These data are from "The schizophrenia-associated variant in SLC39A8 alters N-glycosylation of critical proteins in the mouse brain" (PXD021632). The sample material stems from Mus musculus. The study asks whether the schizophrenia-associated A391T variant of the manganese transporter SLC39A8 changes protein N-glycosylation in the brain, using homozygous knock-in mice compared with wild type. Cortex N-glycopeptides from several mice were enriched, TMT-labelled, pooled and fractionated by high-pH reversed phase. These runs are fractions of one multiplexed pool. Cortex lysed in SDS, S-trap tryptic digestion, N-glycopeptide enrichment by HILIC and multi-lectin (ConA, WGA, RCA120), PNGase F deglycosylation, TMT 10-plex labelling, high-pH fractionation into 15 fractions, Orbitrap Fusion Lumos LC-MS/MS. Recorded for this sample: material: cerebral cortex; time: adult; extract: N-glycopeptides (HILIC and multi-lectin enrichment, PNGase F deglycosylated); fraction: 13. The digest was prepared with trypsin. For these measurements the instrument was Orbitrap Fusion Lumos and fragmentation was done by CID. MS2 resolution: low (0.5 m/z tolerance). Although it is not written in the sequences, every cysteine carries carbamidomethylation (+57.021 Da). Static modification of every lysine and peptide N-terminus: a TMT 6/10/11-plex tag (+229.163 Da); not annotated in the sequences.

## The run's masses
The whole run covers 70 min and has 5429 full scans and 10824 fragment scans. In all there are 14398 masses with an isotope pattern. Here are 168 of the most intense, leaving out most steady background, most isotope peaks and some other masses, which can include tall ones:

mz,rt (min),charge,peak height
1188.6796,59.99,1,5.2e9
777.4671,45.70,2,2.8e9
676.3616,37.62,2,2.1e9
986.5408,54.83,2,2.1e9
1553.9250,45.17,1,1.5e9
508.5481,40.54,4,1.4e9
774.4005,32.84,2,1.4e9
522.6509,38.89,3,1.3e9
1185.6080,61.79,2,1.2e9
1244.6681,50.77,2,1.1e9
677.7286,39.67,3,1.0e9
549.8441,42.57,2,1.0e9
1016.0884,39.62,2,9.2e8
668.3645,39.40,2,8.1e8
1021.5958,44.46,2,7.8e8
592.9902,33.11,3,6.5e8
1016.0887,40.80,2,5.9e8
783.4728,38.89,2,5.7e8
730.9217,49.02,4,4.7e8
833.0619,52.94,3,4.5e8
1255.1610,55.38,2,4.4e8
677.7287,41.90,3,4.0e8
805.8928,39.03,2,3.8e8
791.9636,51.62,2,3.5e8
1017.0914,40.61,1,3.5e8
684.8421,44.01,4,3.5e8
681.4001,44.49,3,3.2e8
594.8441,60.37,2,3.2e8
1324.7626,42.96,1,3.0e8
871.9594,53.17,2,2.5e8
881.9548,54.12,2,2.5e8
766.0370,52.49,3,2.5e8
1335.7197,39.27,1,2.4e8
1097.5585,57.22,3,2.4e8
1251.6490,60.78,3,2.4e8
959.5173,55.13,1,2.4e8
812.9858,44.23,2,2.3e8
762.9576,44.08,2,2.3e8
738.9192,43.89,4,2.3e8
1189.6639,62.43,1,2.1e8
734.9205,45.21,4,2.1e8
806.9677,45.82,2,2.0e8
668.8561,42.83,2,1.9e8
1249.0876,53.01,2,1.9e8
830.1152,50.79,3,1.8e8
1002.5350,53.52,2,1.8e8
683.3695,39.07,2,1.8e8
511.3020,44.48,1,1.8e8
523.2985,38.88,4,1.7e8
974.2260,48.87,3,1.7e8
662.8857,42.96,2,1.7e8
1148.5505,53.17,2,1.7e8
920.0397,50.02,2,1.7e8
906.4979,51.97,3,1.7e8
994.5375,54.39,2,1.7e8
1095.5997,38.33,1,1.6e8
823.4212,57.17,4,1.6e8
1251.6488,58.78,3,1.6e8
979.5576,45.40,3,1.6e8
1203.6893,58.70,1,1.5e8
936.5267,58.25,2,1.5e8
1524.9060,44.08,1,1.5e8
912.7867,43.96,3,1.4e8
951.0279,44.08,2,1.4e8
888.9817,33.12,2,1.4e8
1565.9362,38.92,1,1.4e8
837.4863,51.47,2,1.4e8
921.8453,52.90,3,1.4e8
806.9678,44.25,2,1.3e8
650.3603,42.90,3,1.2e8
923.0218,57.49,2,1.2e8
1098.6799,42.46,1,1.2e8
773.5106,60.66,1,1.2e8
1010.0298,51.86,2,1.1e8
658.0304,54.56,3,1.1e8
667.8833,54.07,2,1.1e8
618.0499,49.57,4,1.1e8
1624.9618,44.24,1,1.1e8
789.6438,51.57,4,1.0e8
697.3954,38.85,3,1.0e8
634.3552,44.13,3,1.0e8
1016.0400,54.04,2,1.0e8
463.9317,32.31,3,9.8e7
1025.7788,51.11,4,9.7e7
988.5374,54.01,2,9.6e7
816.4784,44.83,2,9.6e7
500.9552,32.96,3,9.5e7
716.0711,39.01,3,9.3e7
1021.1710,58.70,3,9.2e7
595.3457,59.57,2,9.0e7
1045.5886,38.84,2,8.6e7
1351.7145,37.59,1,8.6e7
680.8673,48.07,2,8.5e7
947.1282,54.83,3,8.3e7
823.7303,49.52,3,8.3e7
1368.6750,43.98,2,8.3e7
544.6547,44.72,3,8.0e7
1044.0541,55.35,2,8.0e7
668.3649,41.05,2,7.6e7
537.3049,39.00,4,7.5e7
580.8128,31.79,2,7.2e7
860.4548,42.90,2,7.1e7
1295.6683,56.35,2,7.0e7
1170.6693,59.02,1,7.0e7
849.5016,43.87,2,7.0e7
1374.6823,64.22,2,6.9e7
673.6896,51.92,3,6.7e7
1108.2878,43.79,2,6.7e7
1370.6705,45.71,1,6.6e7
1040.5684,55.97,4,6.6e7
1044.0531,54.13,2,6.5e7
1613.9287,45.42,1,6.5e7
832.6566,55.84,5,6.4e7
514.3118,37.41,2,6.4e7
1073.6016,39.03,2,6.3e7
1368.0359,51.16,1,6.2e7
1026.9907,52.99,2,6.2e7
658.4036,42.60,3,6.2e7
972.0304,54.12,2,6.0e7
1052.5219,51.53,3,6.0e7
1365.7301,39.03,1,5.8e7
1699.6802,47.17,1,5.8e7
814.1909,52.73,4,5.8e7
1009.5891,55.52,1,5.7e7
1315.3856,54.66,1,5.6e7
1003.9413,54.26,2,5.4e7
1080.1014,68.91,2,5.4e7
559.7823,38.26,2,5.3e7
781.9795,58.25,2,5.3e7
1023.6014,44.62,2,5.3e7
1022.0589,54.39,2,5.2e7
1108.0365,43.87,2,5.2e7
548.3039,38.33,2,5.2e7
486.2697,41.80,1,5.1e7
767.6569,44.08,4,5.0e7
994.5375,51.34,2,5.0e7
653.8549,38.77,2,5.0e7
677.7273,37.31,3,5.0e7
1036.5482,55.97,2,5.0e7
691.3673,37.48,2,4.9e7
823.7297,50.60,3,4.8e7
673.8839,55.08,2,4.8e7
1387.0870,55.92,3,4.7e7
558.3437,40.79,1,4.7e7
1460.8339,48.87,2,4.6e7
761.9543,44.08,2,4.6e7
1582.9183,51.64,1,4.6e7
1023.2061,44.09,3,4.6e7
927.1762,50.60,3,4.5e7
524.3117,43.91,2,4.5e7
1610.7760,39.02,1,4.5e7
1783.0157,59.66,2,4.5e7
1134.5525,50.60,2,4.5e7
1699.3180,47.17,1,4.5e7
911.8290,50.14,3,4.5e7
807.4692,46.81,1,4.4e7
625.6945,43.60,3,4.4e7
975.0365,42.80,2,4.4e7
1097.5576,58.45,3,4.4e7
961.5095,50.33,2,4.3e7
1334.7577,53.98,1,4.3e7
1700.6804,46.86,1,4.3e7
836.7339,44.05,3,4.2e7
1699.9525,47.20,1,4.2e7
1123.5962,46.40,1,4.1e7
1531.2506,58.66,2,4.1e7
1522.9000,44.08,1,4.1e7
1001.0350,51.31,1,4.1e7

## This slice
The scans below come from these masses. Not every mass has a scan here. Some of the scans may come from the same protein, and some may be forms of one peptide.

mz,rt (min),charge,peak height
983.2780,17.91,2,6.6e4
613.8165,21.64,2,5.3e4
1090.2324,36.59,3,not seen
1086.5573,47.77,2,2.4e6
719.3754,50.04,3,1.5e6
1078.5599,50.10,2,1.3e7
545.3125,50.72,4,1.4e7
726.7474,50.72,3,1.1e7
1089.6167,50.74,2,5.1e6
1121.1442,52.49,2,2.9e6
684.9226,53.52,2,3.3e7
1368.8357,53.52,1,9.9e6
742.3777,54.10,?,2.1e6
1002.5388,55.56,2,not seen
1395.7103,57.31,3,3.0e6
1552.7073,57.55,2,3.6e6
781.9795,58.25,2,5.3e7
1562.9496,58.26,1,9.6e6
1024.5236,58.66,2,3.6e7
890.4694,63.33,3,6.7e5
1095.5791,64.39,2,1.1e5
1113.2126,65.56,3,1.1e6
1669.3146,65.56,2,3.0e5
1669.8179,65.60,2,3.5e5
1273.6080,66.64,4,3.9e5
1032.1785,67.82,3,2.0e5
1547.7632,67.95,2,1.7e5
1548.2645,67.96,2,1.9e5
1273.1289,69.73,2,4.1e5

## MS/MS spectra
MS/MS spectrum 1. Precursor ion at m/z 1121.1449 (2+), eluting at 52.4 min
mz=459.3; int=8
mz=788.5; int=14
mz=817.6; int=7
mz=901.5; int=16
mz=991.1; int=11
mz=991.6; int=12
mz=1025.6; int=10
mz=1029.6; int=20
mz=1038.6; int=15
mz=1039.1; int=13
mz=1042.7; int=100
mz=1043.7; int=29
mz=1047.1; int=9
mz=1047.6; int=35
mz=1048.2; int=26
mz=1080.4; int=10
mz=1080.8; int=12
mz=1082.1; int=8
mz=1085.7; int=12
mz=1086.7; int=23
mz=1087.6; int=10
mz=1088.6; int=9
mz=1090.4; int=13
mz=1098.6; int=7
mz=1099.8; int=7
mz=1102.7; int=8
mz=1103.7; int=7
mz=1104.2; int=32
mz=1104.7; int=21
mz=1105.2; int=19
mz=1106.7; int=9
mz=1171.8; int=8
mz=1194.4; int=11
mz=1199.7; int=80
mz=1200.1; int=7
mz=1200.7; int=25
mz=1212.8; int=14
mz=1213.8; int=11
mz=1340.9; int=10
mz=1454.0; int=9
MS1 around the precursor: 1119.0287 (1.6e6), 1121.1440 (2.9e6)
Assignment: NN[Deamidated]VTEIQGIPGAASGLIK
P(correct): 55%
Competing matches: N[Deamidated]NVTEIQGIPGAASGLIK, probability 35%
Ion assignments for the leading candidate: 817.6 is y6, 1042.7 is y9, 1212.8 is y11, 1340.9 is y12, 1454.0 is y13, 459.3 is b2, 788.5 is b5, 901.5 is b6, 1029.6 is b7, 1086.7 is b8, 1199.7 is b9, 1025.6 is y9-NH3, 1171.8 is a9, 1043.7 is y9 iso1, 1087.6 is b8 iso1, 1213.8 is y11 iso1

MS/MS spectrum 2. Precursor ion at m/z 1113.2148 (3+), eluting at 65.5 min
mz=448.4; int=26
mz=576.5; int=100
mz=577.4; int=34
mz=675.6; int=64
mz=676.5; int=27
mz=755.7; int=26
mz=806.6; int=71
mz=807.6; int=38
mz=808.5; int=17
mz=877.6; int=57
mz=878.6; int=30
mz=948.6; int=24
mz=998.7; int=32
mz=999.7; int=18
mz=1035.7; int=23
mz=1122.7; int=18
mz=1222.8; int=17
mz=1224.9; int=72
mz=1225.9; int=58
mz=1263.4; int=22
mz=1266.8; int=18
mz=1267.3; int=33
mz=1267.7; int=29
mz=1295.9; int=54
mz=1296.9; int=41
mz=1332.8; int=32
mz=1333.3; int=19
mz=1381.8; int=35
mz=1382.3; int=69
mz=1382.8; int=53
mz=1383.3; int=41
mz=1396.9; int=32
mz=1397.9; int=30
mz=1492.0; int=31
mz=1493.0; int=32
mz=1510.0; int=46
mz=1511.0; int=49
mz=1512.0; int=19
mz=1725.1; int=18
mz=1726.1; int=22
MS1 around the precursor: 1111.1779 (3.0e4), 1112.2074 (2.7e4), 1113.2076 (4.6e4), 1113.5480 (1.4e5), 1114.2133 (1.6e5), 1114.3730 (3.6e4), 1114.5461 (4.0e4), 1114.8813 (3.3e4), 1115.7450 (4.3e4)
Assignment: NIQAVNEIIATLSQCN[Deamidated]DTSSAAMVQCLR
P(correct): 30%
Competing matches: N[Deamidated]IQAVNEIIATLSQCNDTSSAAMVQCLR, probability 25%; NIQAVN[Deamidated]EIIATLSQCNDTSSAAMVQCLR, probability 15%; NIQAVNEIIATLSQ[Deamidated]CNDTSSAAMVQCLR, probability 15%
Ion assignments for the leading candidate: 448.4 is y3, 576.5 is y4, 675.6 is y5, 806.6 is y6, 877.6 is y7, 948.6 is y8, 1035.7 is y9, 1122.7 is y10, 755.7 is b5, 998.7 is b7, 1224.9 is b9, 1295.9 is b10, 1396.9 is b11, 1510.0 is b12, 1725.1 is b14, 1266.8 is b22^2, 1381.8 is b24^2, 1492.0 is b12-H2O, 1493.0 is b12-NH3, 577.4 is y4 iso1, 676.5 is y5 iso1, 878.6 is y7 iso1, 999.7 is b7 iso1, 1225.9 is b9 iso1, 1296.9 is b10 iso1, 1397.9 is b11 iso1, 1511.0 is b12 iso1, 1726.1 is b14 iso1

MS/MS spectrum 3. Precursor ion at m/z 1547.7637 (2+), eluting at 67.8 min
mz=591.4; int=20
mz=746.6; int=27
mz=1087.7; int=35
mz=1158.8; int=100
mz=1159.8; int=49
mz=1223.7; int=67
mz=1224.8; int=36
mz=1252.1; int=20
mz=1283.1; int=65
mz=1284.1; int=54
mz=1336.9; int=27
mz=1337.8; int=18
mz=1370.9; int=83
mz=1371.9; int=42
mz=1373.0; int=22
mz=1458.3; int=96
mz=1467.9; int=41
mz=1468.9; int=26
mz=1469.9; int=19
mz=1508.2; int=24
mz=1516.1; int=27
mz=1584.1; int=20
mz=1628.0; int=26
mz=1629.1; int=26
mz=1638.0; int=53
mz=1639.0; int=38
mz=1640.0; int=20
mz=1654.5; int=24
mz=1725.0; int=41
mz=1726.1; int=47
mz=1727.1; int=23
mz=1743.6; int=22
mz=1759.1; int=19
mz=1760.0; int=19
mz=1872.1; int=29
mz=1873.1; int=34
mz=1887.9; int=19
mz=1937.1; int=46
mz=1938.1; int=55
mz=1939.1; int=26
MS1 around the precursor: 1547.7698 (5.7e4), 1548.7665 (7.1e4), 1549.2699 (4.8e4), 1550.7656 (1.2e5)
Assignment: MVMPSWFDLMGLSPDAPEDEAGIK
P(correct): 90%
Competing matches: none
Ion assignments: 746.6 is y5, 1087.7 is y8, 1158.8 is y9, 1370.9 is y11, 1628.0 is y14, 1759.1 is y15, 1872.1 is y16, 591.4 is b3, 1223.7 is b8, 1336.9 is b9, 1467.9 is b10, 1638.0 is b12, 1725.0 is b13, 1937.1 is b15, 1159.8 is y9 iso1, 1224.8 is b8 iso1, 1337.8 is b9 iso1, 1371.9 is y11 iso1, 1468.9 is b10 iso1, 1629.1 is y14 iso1, 1639.0 is b12 iso1, 1726.1 is b13 iso1, 1760.0 is y15 iso1, 1873.1 is y16 iso1, 1938.1 is b15 iso1

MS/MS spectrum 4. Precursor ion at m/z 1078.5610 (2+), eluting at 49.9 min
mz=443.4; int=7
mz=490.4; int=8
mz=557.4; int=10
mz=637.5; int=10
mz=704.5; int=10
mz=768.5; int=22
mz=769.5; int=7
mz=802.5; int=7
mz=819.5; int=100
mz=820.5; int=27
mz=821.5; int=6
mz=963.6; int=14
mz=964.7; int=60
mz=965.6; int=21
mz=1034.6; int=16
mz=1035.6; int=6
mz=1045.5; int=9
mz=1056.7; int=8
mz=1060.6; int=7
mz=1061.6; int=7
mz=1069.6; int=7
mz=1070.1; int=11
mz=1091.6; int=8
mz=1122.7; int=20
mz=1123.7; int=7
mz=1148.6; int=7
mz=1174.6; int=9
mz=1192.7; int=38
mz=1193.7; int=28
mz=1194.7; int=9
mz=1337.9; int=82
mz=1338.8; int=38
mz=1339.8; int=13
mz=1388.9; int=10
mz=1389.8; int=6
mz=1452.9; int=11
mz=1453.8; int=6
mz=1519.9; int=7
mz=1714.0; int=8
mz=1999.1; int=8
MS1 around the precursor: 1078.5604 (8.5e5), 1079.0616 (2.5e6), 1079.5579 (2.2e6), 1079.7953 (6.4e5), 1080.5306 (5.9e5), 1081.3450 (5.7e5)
Assignment: NVNFN[Deamidated]GSAGTPVMFNK
P(correct): 99%
Competing matches: none
Ion assignments: 490.4 is y2, 637.5 is y3, 768.5 is y4, 964.7 is y6, 1122.7 is y8, 1193.7 is y9, 1337.9 is y11, 1452.9 is y12, 1714.0 is y14, 443.4 is b2, 557.4 is b3, 704.5 is b4, 819.5 is b5, 963.6 is b7, 1034.6 is b8, 1091.6 is b9, 1192.7 is b10, 1388.9 is b12, 1519.9 is b13, 802.5 is b5-NH3, 1174.6 is b10-H2O, 1069.6 is precursor-H2O^2, 769.5 is y4 iso1, 820.5 is b5 iso1, 965.6 is y6 iso1, 1035.6 is b8 iso1, 1123.7 is y8 iso1, 1194.7 is y9 iso1, 1338.8 is y11 iso1, 1389.8 is b12 iso1, 1453.8 is y12 iso1

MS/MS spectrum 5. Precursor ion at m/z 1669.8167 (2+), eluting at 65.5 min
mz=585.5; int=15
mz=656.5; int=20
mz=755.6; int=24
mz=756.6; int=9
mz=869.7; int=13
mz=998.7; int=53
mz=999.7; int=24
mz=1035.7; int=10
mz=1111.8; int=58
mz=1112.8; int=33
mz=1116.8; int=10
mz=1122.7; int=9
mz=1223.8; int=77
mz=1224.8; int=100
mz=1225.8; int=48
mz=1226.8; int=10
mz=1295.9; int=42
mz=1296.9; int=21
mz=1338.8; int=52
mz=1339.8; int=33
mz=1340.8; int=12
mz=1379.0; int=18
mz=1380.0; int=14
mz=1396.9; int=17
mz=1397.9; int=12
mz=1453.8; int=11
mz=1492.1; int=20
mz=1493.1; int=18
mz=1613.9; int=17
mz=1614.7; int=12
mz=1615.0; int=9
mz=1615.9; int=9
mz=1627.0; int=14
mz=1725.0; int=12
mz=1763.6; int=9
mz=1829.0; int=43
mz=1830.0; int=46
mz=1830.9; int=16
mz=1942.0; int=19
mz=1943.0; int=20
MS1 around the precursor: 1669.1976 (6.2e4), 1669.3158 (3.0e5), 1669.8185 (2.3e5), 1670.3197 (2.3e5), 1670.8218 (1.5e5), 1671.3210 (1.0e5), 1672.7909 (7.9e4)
Assignment: NIQAVNEIIATLSQCN[Deamidated]DTSSAAMVQCLR selected as M+1
P(correct): 90%
Competing matches: none
Ion assignments: 1035.7 is y9, 1122.7 is y10, 1223.8 is y11, 1338.8 is y12, 1453.8 is y13, 1613.9 is y14, 1829.0 is y16, 1942.0 is y17, 585.5 is b3, 656.5 is b4, 755.6 is b5, 869.7 is b6, 998.7 is b7, 1111.8 is b8, 1224.8 is b9, 1295.9 is b10, 1396.9 is b11, 1379.0 is b11-H2O, 1492.1 is b12-H2O, 756.6 is b5 iso1, 999.7 is b7 iso1, 1112.8 is b8 iso1, 1225.8 is b9 iso1, 1296.9 is b10 iso1, 1339.8 is y12 iso1, 1397.9 is b11 iso1, 1830.0 is y16 iso1, 1943.0 is y17 iso1

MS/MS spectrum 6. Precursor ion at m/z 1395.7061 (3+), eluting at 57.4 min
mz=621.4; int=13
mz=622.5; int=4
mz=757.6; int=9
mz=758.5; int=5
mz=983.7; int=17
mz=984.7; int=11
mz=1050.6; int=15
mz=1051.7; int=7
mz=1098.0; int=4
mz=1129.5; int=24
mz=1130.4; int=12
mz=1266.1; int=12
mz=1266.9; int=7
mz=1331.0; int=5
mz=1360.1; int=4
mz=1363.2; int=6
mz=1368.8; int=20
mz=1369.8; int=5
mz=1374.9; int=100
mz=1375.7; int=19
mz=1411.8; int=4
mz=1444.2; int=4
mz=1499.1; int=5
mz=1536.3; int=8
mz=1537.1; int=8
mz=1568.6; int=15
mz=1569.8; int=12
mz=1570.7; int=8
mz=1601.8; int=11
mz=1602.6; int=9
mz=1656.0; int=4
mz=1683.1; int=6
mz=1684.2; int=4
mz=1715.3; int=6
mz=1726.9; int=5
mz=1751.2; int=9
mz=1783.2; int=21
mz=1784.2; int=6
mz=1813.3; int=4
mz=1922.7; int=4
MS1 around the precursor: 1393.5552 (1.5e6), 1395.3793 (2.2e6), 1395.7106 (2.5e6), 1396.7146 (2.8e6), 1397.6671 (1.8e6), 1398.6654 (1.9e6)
Assignment: IYDISNDM[Oxidation]TIN[Deamidated]EGTN[Deamidated]VTLTCLATGKPEPVISWR
P(correct): 45%
Competing matches: none
Ion assignments: 757.6 is y6, 983.7 is y8, 1499.1 is y11, 1129.5 is y18^2, 1266.1 is y21^2, 1444.2 is y24^2, 1568.6 is y26^2, 1783.2 is y30^2, 621.4 is b3, 1050.6 is b7, 1411.8 is b10, 1656.0 is b12, 1601.8 is b25^2, 1715.3 is b27^2, 1813.3 is b29^2, 622.5 is b3 iso1, 758.5 is y6 iso1, 984.7 is y8 iso1, 1051.7 is b7 iso1

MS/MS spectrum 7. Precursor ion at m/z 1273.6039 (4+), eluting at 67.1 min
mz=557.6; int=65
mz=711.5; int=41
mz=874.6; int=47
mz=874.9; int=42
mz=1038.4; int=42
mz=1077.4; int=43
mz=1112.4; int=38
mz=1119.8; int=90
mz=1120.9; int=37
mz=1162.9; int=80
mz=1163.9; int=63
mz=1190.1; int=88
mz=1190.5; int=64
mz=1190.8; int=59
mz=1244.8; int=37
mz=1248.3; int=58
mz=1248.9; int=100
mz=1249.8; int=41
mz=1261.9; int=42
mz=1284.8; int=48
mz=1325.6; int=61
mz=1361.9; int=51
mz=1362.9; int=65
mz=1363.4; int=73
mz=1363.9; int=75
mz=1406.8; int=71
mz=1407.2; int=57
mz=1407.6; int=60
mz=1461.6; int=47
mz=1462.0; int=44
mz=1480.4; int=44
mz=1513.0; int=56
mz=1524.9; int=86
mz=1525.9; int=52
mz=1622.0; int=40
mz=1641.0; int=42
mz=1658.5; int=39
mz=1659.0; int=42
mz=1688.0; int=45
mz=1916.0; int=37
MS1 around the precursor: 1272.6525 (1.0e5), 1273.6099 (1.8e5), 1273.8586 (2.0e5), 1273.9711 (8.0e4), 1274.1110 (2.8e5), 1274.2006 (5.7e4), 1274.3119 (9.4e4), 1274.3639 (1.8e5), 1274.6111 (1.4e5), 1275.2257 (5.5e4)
Assignment: VLDVSN[Deamidated]SFAVPFDEDDKDDSVWFLDHDYLENMYGMFK
P(correct): 30%
Competing matches: VLDVSNSFAVPFDEDDKDDSVWFLDHDYLEN[Deamidated]MYGMFK, probability 25%; VLDVSNSFAVPFDEDDKDDSVWFLDHDYLENMYGMFK selected as M+1, probability 5%
Ion assignments for the leading candidate: 711.5 is y4, 874.6 is y5, 1119.8 is y7, 1248.9 is y8, 1361.9 is y9, 1524.9 is y10, 557.6 is b3, 1622.0 is b13, 1284.8 is b19^2, 1658.5 is b25^2, 1363.4 is b31^3, 1480.4 is b34^3, 1120.9 is y7 iso1, 1249.8 is y8 iso1, 1525.9 is y10 iso1

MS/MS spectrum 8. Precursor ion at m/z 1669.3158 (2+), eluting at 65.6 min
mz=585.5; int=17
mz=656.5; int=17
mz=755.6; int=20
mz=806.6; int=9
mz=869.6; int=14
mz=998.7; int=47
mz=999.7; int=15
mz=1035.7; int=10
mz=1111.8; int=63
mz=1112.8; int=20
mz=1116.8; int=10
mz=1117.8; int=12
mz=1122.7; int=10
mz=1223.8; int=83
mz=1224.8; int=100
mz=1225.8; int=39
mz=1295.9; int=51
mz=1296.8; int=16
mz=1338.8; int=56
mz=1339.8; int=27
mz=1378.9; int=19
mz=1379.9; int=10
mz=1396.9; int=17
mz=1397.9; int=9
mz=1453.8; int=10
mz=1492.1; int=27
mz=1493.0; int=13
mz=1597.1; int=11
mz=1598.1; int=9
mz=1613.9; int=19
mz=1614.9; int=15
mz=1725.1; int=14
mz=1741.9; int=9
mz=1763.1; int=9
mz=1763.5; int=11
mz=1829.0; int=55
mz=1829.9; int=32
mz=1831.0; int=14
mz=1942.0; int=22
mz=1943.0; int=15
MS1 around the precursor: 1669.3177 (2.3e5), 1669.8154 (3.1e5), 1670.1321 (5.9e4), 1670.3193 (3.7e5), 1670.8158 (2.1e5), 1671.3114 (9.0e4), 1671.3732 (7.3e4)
Assignment: NIQAVNEIIATLSQCN[Deamidated]DTSSAAMVQCLR
P(correct): 95%
Competing matches: none
Ion assignments: 806.6 is y6, 1035.7 is y9, 1122.7 is y10, 1223.8 is y11, 1338.8 is y12, 1453.8 is y13, 1613.9 is y14, 1741.9 is y15, 1829.0 is y16, 1942.0 is y17, 585.5 is b3, 656.5 is b4, 755.6 is b5, 869.6 is b6, 998.7 is b7, 1111.8 is b8, 1224.8 is b9, 1295.9 is b10, 1396.9 is b11, 1597.1 is b13, 1725.1 is b14, 1378.9 is b11-H2O, 1492.1 is b12-H2O, 999.7 is b7 iso1, 1112.8 is b8 iso1, 1225.8 is b9 iso1, 1296.8 is b10 iso1, 1339.8 is y12 iso1, 1397.9 is b11 iso1, 1598.1 is b13 iso1, 1614.9 is y14 iso1, 1829.9 is y16 iso1, 1943.0 is y17 iso1

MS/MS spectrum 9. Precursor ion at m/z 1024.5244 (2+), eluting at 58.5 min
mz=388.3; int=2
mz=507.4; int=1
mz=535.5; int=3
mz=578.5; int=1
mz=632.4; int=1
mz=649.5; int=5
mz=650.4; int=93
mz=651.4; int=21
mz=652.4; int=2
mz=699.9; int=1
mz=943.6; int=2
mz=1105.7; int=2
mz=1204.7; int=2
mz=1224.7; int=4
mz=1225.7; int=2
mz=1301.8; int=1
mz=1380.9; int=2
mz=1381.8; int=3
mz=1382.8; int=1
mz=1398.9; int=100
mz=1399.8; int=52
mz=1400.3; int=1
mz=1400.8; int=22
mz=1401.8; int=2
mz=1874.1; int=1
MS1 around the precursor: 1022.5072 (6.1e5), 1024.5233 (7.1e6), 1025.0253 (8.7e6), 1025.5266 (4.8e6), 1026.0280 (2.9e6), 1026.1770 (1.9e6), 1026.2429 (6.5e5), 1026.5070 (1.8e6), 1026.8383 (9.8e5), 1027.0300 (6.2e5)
Assignment: SAFDPPNFPICLLGN[Deamidated]R
P(correct): 80%
Competing matches: none
Ion assignments: 943.6 is y8, 1204.7 is y10, 1301.8 is y11, 1398.9 is y12, 388.3 is b2, 535.5 is b3, 650.4 is b4, 1105.7 is b8, 1874.1 is b15, 1380.9 is y12-H2O, 1381.8 is y12-NH3, 632.4 is b4-H2O, 507.4 is a3, 1382.8 is y12-NH3 iso1, 1399.8 is y12 iso1

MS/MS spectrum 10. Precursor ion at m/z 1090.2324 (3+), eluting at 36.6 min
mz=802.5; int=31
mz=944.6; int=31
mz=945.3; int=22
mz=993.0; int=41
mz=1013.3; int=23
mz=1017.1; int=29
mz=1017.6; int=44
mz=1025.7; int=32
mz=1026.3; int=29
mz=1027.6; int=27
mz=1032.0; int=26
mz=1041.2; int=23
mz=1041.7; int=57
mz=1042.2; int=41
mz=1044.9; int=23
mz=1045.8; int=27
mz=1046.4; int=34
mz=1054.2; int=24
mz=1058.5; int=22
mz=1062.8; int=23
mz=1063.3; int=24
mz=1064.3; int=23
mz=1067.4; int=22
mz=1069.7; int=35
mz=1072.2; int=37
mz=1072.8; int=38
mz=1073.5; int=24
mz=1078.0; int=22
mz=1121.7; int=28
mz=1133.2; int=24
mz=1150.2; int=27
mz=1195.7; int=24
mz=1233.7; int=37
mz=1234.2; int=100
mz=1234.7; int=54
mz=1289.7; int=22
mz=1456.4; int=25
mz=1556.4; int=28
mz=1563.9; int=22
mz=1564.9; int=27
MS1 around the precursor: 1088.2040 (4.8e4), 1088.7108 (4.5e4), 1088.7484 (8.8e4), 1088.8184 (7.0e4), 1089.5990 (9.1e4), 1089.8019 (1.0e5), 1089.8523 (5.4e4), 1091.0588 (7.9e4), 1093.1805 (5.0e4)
Assignment: QTSQQPAGPPAQQRPPPQGGPPQPGPGPQR selected as M+1
P(correct): 25%
Competing matches: QTSQQPAGPPAQQRPPPQ[Deamidated]GGPPQPGPGPQR, probability 10%; QTSQQPAGPPAQ[Deamidated]QRPPPQGGPPQPGPGPQR, probability 10%; QTSQQPAGPPAQQ[Deamidated]RPPPQGGPPQPGPGPQR, probability 10%
Ion assignments for the leading candidate: 1563.9 is y16, 1072.8 is y21^2, 1233.7 is y25^2, 802.5 is b5, 1027.6 is b8, 1062.8 is b18^2, 1069.7 is y11-H2O

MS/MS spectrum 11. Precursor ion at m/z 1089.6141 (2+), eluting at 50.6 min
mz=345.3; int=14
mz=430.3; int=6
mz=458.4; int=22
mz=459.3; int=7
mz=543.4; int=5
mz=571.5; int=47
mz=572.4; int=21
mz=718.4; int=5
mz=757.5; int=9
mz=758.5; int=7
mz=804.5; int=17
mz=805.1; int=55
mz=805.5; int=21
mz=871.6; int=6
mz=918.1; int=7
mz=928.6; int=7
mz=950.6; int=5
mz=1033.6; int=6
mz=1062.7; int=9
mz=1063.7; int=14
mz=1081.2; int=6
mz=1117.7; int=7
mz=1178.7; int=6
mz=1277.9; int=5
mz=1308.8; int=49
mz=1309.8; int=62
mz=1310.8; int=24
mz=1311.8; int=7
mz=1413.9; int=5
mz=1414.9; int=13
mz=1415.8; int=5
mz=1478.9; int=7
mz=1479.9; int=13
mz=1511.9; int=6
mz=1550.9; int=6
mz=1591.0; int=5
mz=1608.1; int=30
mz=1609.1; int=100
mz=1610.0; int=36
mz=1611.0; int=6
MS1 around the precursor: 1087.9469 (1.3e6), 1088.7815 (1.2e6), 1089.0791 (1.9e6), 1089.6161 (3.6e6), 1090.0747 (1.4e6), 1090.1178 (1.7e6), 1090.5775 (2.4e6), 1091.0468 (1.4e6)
Assignment: not identified

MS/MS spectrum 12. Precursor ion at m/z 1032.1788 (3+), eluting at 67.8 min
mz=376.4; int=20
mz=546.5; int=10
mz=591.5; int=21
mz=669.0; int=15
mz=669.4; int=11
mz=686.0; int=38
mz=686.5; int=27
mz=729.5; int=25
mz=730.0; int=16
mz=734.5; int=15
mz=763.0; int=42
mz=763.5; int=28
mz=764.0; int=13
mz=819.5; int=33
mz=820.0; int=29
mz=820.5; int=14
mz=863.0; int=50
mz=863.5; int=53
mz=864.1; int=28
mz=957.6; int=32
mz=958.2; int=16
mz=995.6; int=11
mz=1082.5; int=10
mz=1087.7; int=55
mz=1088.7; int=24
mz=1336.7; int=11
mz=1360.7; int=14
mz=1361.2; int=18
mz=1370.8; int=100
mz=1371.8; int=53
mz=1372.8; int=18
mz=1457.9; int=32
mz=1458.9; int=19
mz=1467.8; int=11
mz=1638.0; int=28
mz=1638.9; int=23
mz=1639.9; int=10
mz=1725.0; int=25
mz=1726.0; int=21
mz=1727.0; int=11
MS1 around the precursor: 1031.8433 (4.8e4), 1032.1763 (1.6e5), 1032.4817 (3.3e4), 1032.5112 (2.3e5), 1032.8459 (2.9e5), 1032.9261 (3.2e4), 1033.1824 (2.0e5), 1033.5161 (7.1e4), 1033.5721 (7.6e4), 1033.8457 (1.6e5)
The same neutral mass as scan 3, at another charge and at about the same time. The peaks in common include scan 3's b3, b9, b10, b12, b13, y8 and y11.
Assignment: MVMPSWFDLMGLSPDAPEDEAGIK
P(correct): 90%
Competing matches: none
Ion assignments: 376.4 is y1, 546.5 is y3, 1087.7 is y8, 1370.8 is y11, 686.0 is y11^2, 1457.9 is y12, 591.5 is b3, 1336.7 is b9, 669.0 is b9^2, 1467.8 is b10, 734.5 is b10^2, 763.0 is b11^2, 1638.0 is b12, 819.5 is b12^2, 1725.0 is b13, 863.0 is b13^2, 995.6 is b16-H2O^2, 729.5 is y12^2 or y5-NH3, 1088.7 is y8 iso1, 1371.8 is y11 iso1, 1458.9 is y12 iso1, 1638.9 is b12 iso1, 1726.0 is b13 iso1

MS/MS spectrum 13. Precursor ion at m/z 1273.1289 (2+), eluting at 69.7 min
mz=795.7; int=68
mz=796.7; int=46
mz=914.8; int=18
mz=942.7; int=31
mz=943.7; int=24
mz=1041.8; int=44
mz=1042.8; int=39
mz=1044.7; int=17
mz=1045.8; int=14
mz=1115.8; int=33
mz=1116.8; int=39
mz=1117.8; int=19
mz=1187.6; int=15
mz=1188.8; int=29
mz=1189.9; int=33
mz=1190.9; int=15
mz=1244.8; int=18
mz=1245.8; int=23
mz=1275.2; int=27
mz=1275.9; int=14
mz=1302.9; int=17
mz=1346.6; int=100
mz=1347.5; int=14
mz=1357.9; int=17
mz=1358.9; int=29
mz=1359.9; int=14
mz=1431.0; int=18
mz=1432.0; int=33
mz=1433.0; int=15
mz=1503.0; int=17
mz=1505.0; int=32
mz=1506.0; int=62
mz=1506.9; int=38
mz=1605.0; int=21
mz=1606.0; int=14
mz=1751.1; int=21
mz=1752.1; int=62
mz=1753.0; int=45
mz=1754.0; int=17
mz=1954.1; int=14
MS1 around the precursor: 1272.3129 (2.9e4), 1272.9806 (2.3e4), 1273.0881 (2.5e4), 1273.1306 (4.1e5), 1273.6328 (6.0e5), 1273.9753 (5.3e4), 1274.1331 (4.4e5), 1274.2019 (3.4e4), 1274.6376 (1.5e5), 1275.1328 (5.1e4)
Assignment: SIYSDFVFLEAMYNQGYIR
P(correct): 90%
Competing matches: none
Ion assignments: 1044.7 is y8, 1115.8 is y9, 1244.8 is y10, 1357.9 is y11, 1505.0 is y12, 1751.1 is y14, 795.7 is b5, 942.7 is b6, 1041.8 is b7, 1188.8 is b8, 1431.0 is b10, 914.8 is a6, 1605.0 is a12, 796.7 is b5 iso1, 1045.8 is y8 iso1

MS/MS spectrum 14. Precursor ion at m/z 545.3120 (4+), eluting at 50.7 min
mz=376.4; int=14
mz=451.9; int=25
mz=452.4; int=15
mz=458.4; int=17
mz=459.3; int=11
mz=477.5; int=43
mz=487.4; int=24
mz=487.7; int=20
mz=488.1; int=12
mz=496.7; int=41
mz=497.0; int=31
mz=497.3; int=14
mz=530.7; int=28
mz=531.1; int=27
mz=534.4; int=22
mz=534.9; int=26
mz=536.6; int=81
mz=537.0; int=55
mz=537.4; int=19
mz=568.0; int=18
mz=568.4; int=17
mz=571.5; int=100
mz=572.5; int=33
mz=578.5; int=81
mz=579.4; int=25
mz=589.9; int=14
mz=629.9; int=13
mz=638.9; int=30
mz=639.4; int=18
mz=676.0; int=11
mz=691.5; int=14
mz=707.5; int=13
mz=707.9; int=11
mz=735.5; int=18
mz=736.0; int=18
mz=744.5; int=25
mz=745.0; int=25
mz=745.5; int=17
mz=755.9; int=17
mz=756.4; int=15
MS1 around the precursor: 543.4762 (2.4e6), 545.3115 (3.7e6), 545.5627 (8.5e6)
Assignment: DLIPPHVN[Deamidated]FSHLTTK
P(correct): 90%
Competing matches: none
Ion assignments: 376.4 is y1, 477.5 is y2, 578.5 is y3, 691.5 is y4, 638.9 is y9^2, 707.5 is y10^2, 755.9 is y11^2, 537.0 is y12^3, 458.4 is b2, 571.5 is b3, 451.9 is b6^2, 676.0 is b10^2, 744.5 is b11^2, 496.7 is b11^3, 572.5 is b3 iso1, 579.4 is y3 iso1

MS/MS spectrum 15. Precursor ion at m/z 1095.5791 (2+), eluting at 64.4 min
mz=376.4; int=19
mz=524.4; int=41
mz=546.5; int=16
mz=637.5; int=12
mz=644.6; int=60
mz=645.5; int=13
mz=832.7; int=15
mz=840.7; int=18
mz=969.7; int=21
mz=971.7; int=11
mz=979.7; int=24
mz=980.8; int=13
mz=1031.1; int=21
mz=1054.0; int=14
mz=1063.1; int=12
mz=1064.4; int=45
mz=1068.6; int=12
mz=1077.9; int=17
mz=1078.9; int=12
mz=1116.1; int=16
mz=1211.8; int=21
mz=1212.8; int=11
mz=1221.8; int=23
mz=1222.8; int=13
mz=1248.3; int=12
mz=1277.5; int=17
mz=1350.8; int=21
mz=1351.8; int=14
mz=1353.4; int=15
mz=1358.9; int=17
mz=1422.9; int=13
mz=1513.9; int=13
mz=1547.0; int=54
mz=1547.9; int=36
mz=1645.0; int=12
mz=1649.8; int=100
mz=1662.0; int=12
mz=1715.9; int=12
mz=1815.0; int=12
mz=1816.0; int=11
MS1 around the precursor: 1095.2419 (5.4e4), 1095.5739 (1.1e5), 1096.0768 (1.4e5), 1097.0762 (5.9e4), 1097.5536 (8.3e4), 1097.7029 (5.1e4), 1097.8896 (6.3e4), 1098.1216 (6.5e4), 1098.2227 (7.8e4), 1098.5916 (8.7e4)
Assignment: LWN[Deamidated]STFLEEYMAVK
P(correct): 98%
Competing matches: none
Ion assignments: 376.4 is y1, 546.5 is y3, 840.7 is y5, 969.7 is y6, 1211.8 is y8, 1358.9 is y9, 1547.0 is y11, 1662.0 is y12, 644.6 is b3, 832.7 is b5, 979.7 is b6, 1221.8 is b8, 1350.8 is b9, 1513.9 is b10, 1645.0 is b11, 1715.9 is b12, 1815.0 is b13, 645.5 is b3 iso1, 980.8 is b6 iso1, 1212.8 is y8 iso1, 1222.8 is b8 iso1, 1351.8 is b9 iso1, 1547.9 is y11 iso1, 1816.0 is b13 iso1

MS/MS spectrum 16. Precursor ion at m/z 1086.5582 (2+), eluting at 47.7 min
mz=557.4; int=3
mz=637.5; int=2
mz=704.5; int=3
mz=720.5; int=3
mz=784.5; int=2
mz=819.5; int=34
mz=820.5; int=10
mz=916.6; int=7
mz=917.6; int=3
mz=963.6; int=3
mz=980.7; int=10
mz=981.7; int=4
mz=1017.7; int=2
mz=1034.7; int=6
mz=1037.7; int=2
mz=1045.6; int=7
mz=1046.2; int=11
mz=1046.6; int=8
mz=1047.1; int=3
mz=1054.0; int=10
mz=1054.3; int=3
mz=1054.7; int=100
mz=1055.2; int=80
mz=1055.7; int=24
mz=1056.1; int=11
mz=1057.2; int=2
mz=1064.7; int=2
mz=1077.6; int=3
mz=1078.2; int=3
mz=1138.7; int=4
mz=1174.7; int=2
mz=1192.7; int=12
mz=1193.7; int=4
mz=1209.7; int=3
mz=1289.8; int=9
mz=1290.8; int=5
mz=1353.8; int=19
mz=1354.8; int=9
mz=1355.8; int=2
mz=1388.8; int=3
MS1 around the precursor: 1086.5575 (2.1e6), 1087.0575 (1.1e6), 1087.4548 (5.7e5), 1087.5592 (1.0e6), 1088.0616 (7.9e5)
Relative to scan 4, this peptide measures about 15.99 Da heavier. Recurring here: that scan's b3, b4, b5, b7, b8, b10, b12 and y3. Shifted by that mass: that scan's y4 to 784.5, y6 to 980.7, y8 to 1138.7, y9 to 1209.7, y11 to 1353.8.
Assignment: NVNFN[Deamidated]GSAGTPVM[Oxidation]FNK
P(correct): 98%
Competing matches: none
Ion assignments: 637.5 is y3, 784.5 is y4, 980.7 is y6, 1138.7 is y8, 1209.7 is y9, 1353.8 is y11, 557.4 is b3, 704.5 is b4, 819.5 is b5, 963.6 is b7, 1034.7 is b8, 1192.7 is b10, 1289.8 is b11, 1388.8 is b12, 1064.7 is y7-NH3, 1017.7 is b8-NH3, 1174.7 is b10-H2O, 1077.6 is precursor-H2O^2, 820.5 is b5 iso1, 981.7 is y6 iso1, 1193.7 is b10 iso1, 1290.8 is b11 iso1, 1354.8 is y11 iso1

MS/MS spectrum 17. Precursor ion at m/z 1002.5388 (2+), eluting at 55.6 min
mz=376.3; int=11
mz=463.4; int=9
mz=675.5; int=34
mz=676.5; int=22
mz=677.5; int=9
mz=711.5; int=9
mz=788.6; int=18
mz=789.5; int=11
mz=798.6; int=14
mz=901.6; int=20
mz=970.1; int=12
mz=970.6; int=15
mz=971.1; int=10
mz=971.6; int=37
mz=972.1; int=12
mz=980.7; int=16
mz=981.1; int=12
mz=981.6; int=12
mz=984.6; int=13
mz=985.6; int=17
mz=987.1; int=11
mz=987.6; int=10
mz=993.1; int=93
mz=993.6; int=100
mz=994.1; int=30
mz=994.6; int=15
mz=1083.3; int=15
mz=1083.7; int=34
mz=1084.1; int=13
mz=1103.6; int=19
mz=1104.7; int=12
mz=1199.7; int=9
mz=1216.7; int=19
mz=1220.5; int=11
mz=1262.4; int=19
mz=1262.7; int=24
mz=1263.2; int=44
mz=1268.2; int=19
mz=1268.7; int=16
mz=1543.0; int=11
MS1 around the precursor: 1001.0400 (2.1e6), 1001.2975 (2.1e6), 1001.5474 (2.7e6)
Assignment: Q[Deamidated]TSGSWPQ[Deamidated]LIPDSK
P(correct): 30%
Competing matches: none
Ion assignments: 376.3 is y1, 463.4 is y2, 675.5 is y4, 788.6 is y5, 901.6 is y6, 1103.6 is b8, 1216.7 is b9, 1199.7 is b9-NH3, 993.6 is precursor-H2O^2, 789.5 is y5 iso1, 1104.7 is b8 iso1

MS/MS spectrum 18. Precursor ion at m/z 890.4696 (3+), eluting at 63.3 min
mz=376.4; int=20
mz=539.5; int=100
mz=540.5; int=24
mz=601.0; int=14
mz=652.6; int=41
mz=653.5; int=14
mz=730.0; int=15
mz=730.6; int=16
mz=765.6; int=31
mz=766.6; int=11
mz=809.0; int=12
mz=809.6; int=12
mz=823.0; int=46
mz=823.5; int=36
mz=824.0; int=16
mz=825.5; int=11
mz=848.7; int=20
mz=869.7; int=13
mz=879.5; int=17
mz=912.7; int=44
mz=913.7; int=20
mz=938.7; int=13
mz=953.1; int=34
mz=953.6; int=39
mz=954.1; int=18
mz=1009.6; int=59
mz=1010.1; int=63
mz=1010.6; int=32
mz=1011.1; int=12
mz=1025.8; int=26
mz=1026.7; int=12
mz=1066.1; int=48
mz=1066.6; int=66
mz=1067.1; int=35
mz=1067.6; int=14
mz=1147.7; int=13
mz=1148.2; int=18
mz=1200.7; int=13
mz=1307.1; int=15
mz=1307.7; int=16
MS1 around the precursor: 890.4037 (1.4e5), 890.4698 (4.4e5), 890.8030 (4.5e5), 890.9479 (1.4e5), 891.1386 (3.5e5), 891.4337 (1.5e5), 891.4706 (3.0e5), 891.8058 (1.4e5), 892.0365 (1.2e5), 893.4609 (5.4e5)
Assignment: IN[Deamidated]ETHIFN[Deamidated]GSNWIM[Oxidation]LIYK
P(correct): 90%
Competing matches: none
Ion assignments: 376.4 is y1, 539.5 is y2, 652.6 is y3, 765.6 is y4, 912.7 is y5, 1025.8 is y6, 825.5 is b5, 938.7 is b6, 1200.7 is b8, 601.0 is b8^2, 730.0 is b11^2, 823.0 is b12^2, 879.5 is b13^2, 953.1 is b14^2, 1009.6 is b15^2, 1066.1 is b16^2, 1147.7 is b17^2, 540.5 is y2 iso1, 653.5 is y3 iso1, 766.6 is y4 iso1, 913.7 is y5 iso1, 1026.7 is y6 iso1

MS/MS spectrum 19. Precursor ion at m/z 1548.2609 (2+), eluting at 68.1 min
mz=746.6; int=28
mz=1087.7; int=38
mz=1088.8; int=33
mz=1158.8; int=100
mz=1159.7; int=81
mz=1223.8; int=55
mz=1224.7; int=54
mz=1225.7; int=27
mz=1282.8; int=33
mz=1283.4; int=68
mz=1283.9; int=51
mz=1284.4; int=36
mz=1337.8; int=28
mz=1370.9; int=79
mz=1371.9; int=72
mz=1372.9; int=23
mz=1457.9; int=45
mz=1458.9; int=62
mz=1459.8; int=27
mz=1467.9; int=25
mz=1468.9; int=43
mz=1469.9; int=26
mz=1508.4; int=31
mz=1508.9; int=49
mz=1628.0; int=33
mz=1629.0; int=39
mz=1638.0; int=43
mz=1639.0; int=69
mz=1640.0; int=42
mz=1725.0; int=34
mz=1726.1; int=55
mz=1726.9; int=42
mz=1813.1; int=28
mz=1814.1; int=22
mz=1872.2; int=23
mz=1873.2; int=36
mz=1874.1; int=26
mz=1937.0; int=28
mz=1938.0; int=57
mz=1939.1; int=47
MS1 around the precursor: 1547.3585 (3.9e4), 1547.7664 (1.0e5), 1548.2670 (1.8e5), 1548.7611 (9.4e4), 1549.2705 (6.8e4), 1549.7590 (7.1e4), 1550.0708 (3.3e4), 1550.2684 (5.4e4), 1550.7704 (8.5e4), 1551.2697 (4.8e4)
Assignment: MVMPSWFDLMGLSPDAPEDEAGIK selected as M+1
P(correct): 90%
Competing matches: none
Ion assignments: 746.6 is y5, 1087.7 is y8, 1158.8 is y9, 1370.9 is y11, 1457.9 is y12, 1628.0 is y14, 1872.2 is y16, 1223.8 is b8, 1467.9 is b10, 1638.0 is b12, 1725.0 is b13, 1937.0 is b15, 1088.8 is y8 iso1, 1159.7 is y9 iso1, 1371.9 is y11 iso1, 1629.0 is y14 iso1

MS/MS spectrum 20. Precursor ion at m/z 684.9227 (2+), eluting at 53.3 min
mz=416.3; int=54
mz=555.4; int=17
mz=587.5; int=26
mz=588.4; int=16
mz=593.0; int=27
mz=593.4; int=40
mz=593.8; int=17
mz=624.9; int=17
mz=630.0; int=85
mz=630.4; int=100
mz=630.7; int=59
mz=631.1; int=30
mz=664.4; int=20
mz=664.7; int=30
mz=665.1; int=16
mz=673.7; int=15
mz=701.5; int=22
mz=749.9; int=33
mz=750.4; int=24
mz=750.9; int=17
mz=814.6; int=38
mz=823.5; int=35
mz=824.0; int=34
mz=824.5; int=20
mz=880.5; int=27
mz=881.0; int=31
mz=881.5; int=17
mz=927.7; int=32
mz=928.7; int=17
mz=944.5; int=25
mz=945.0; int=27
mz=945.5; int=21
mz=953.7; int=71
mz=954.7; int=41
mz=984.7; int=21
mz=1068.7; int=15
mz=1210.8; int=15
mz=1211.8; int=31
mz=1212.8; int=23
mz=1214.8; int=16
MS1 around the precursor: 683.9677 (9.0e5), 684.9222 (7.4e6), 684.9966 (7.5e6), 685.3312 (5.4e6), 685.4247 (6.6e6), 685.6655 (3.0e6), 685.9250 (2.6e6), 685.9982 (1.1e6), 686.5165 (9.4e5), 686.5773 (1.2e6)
Assignment: AN[Deamidated]ATLLLGPLR
P(correct): 99%
Competing matches: none
Ion assignments: 555.4 is y5, 953.7 is y9, 1068.7 is y10, 416.3 is b2, 588.4 is b4, 701.5 is b5, 814.6 is b6, 927.7 is b7, 984.7 is b8, 928.7 is b7 iso1, 954.7 is y9 iso1

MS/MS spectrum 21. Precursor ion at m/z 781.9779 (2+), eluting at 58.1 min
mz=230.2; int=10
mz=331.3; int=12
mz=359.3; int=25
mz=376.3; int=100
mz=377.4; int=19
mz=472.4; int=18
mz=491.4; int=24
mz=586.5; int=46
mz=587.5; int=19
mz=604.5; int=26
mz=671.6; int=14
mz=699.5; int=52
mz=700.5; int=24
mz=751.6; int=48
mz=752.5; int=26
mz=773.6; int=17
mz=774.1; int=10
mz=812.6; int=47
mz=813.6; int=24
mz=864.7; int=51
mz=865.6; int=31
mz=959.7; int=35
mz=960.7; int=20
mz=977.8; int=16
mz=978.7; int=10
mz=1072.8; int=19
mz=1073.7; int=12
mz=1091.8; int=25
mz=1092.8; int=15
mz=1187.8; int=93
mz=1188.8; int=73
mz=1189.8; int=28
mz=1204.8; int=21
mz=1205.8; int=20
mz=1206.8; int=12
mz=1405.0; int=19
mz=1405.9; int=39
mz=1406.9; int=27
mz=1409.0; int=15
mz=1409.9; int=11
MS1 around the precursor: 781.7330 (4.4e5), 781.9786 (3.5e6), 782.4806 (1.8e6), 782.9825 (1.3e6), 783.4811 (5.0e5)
Assignment: ELNILFLN[Deamidated]K
P(correct): 99%
Competing matches: none
Ion assignments: 376.3 is y1, 491.4 is y2, 604.5 is y3, 751.6 is y4, 864.7 is y5, 977.8 is y6, 1091.8 is y7, 1204.8 is y8, 359.3 is b1, 472.4 is b2, 586.5 is b3, 699.5 is b4, 812.6 is b5, 959.7 is b6, 1072.8 is b7, 1187.8 is b8, 331.3 is a1, 377.4 is y1 iso1, 700.5 is b4 iso1, 752.5 is y4 iso1, 813.6 is b5 iso1, 865.6 is y5 iso1, 978.7 is y6 iso1, 1073.7 is b7 iso1, 1092.8 is y7 iso1, 1188.8 is b8 iso1

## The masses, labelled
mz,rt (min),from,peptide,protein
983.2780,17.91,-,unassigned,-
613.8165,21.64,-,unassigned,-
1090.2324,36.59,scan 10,QTSQQPAGPPAQQRPPPQGGPPQPGPGPQR selected as M+1 (only a guess),"Syn1, if the peptide is right"
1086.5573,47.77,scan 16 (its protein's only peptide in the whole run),NVNFN[Deamidated]GSAGTPVM[Oxidation]FNK,Grm7 (rests on one peptide)
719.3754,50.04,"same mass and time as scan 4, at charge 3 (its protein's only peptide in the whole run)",NVNFN[Deamidated]GSAGTPVMFNK,Grm7 (rests on one peptide)
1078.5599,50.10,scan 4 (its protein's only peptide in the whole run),NVNFN[Deamidated]GSAGTPVMFNK,Grm7 (rests on one peptide)
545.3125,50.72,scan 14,DLIPPHVN[Deamidated]FSHLTTK,Slc6a17
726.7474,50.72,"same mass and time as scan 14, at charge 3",DLIPPHVN[Deamidated]FSHLTTK,Slc6a17
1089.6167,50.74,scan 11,unassigned,-
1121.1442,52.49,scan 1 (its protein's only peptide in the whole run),NN[Deamidated]VTEIQGIPGAASGLIK (site uncertain),Slc12a5 (rests on one peptide)
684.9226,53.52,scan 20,AN[Deamidated]ATLLLGPLR,Ncan
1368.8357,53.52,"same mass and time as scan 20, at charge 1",AN[Deamidated]ATLLLGPLR,Ncan
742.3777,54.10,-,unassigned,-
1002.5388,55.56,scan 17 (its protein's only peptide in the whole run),Q[Deamidated]TSGSWPQ[Deamidated]LIPDSK (only a guess),"Ssc5d, if the peptide is right (rests on one peptide)"
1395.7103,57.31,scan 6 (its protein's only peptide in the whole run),IYDISNDM[Oxidation]TIN[Deamidated]EGTN[Deamidated]VTLTCLATGKPEPVISWR (only a guess),"Negr1, if the peptide is right (rests on one peptide)"
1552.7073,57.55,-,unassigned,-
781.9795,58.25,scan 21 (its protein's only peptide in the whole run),ELNILFLN[Deamidated]K,Cadm2 (rests on one peptide)
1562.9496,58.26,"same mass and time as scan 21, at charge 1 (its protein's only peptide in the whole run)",ELNILFLN[Deamidated]K,Cadm2 (rests on one peptide)
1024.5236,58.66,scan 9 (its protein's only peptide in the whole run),SAFDPPNFPICLLGN[Deamidated]R (uncertain),"Slc12a5, if the peptide is right (rests on one peptide)"
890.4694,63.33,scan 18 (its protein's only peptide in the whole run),IN[Deamidated]ETHIFN[Deamidated]GSNWIM[Oxidation]LIYK,M6pr (rests on one peptide)
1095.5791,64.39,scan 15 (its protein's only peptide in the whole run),LWN[Deamidated]STFLEEYMAVK,Itga7 (rests on one peptide)
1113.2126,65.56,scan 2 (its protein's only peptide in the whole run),NIQAVNEIIATLSQCN[Deamidated]DTSSAAMVQCLR (site uncertain),Ces1c (rests on one peptide)
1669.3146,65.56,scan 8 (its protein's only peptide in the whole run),NIQAVNEIIATLSQCN[Deamidated]DTSSAAMVQCLR,Ces1c (rests on one peptide)
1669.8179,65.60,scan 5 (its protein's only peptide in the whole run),NIQAVNEIIATLSQCN[Deamidated]DTSSAAMVQCLR selected as M+1,Ces1c (rests on one peptide)
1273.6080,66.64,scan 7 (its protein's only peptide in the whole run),VLDVSN[Deamidated]SFAVPFDEDDKDDSVWFLDHDYLENMYGMFK (only a guess),"Psmd7, if the peptide is right (rests on one peptide)"
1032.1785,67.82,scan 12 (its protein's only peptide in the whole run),MVMPSWFDLMGLSPDAPEDEAGIK,Lypla2 (rests on one peptide)
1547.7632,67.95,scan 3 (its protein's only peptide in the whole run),MVMPSWFDLMGLSPDAPEDEAGIK,Lypla2 (rests on one peptide)
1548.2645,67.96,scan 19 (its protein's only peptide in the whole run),MVMPSWFDLMGLSPDAPEDEAGIK selected as M+1,Lypla2 (rests on one peptide)
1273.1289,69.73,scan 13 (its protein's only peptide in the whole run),SIYSDFVFLEAMYNQGYIR,Ndufa10 (rests on one peptide)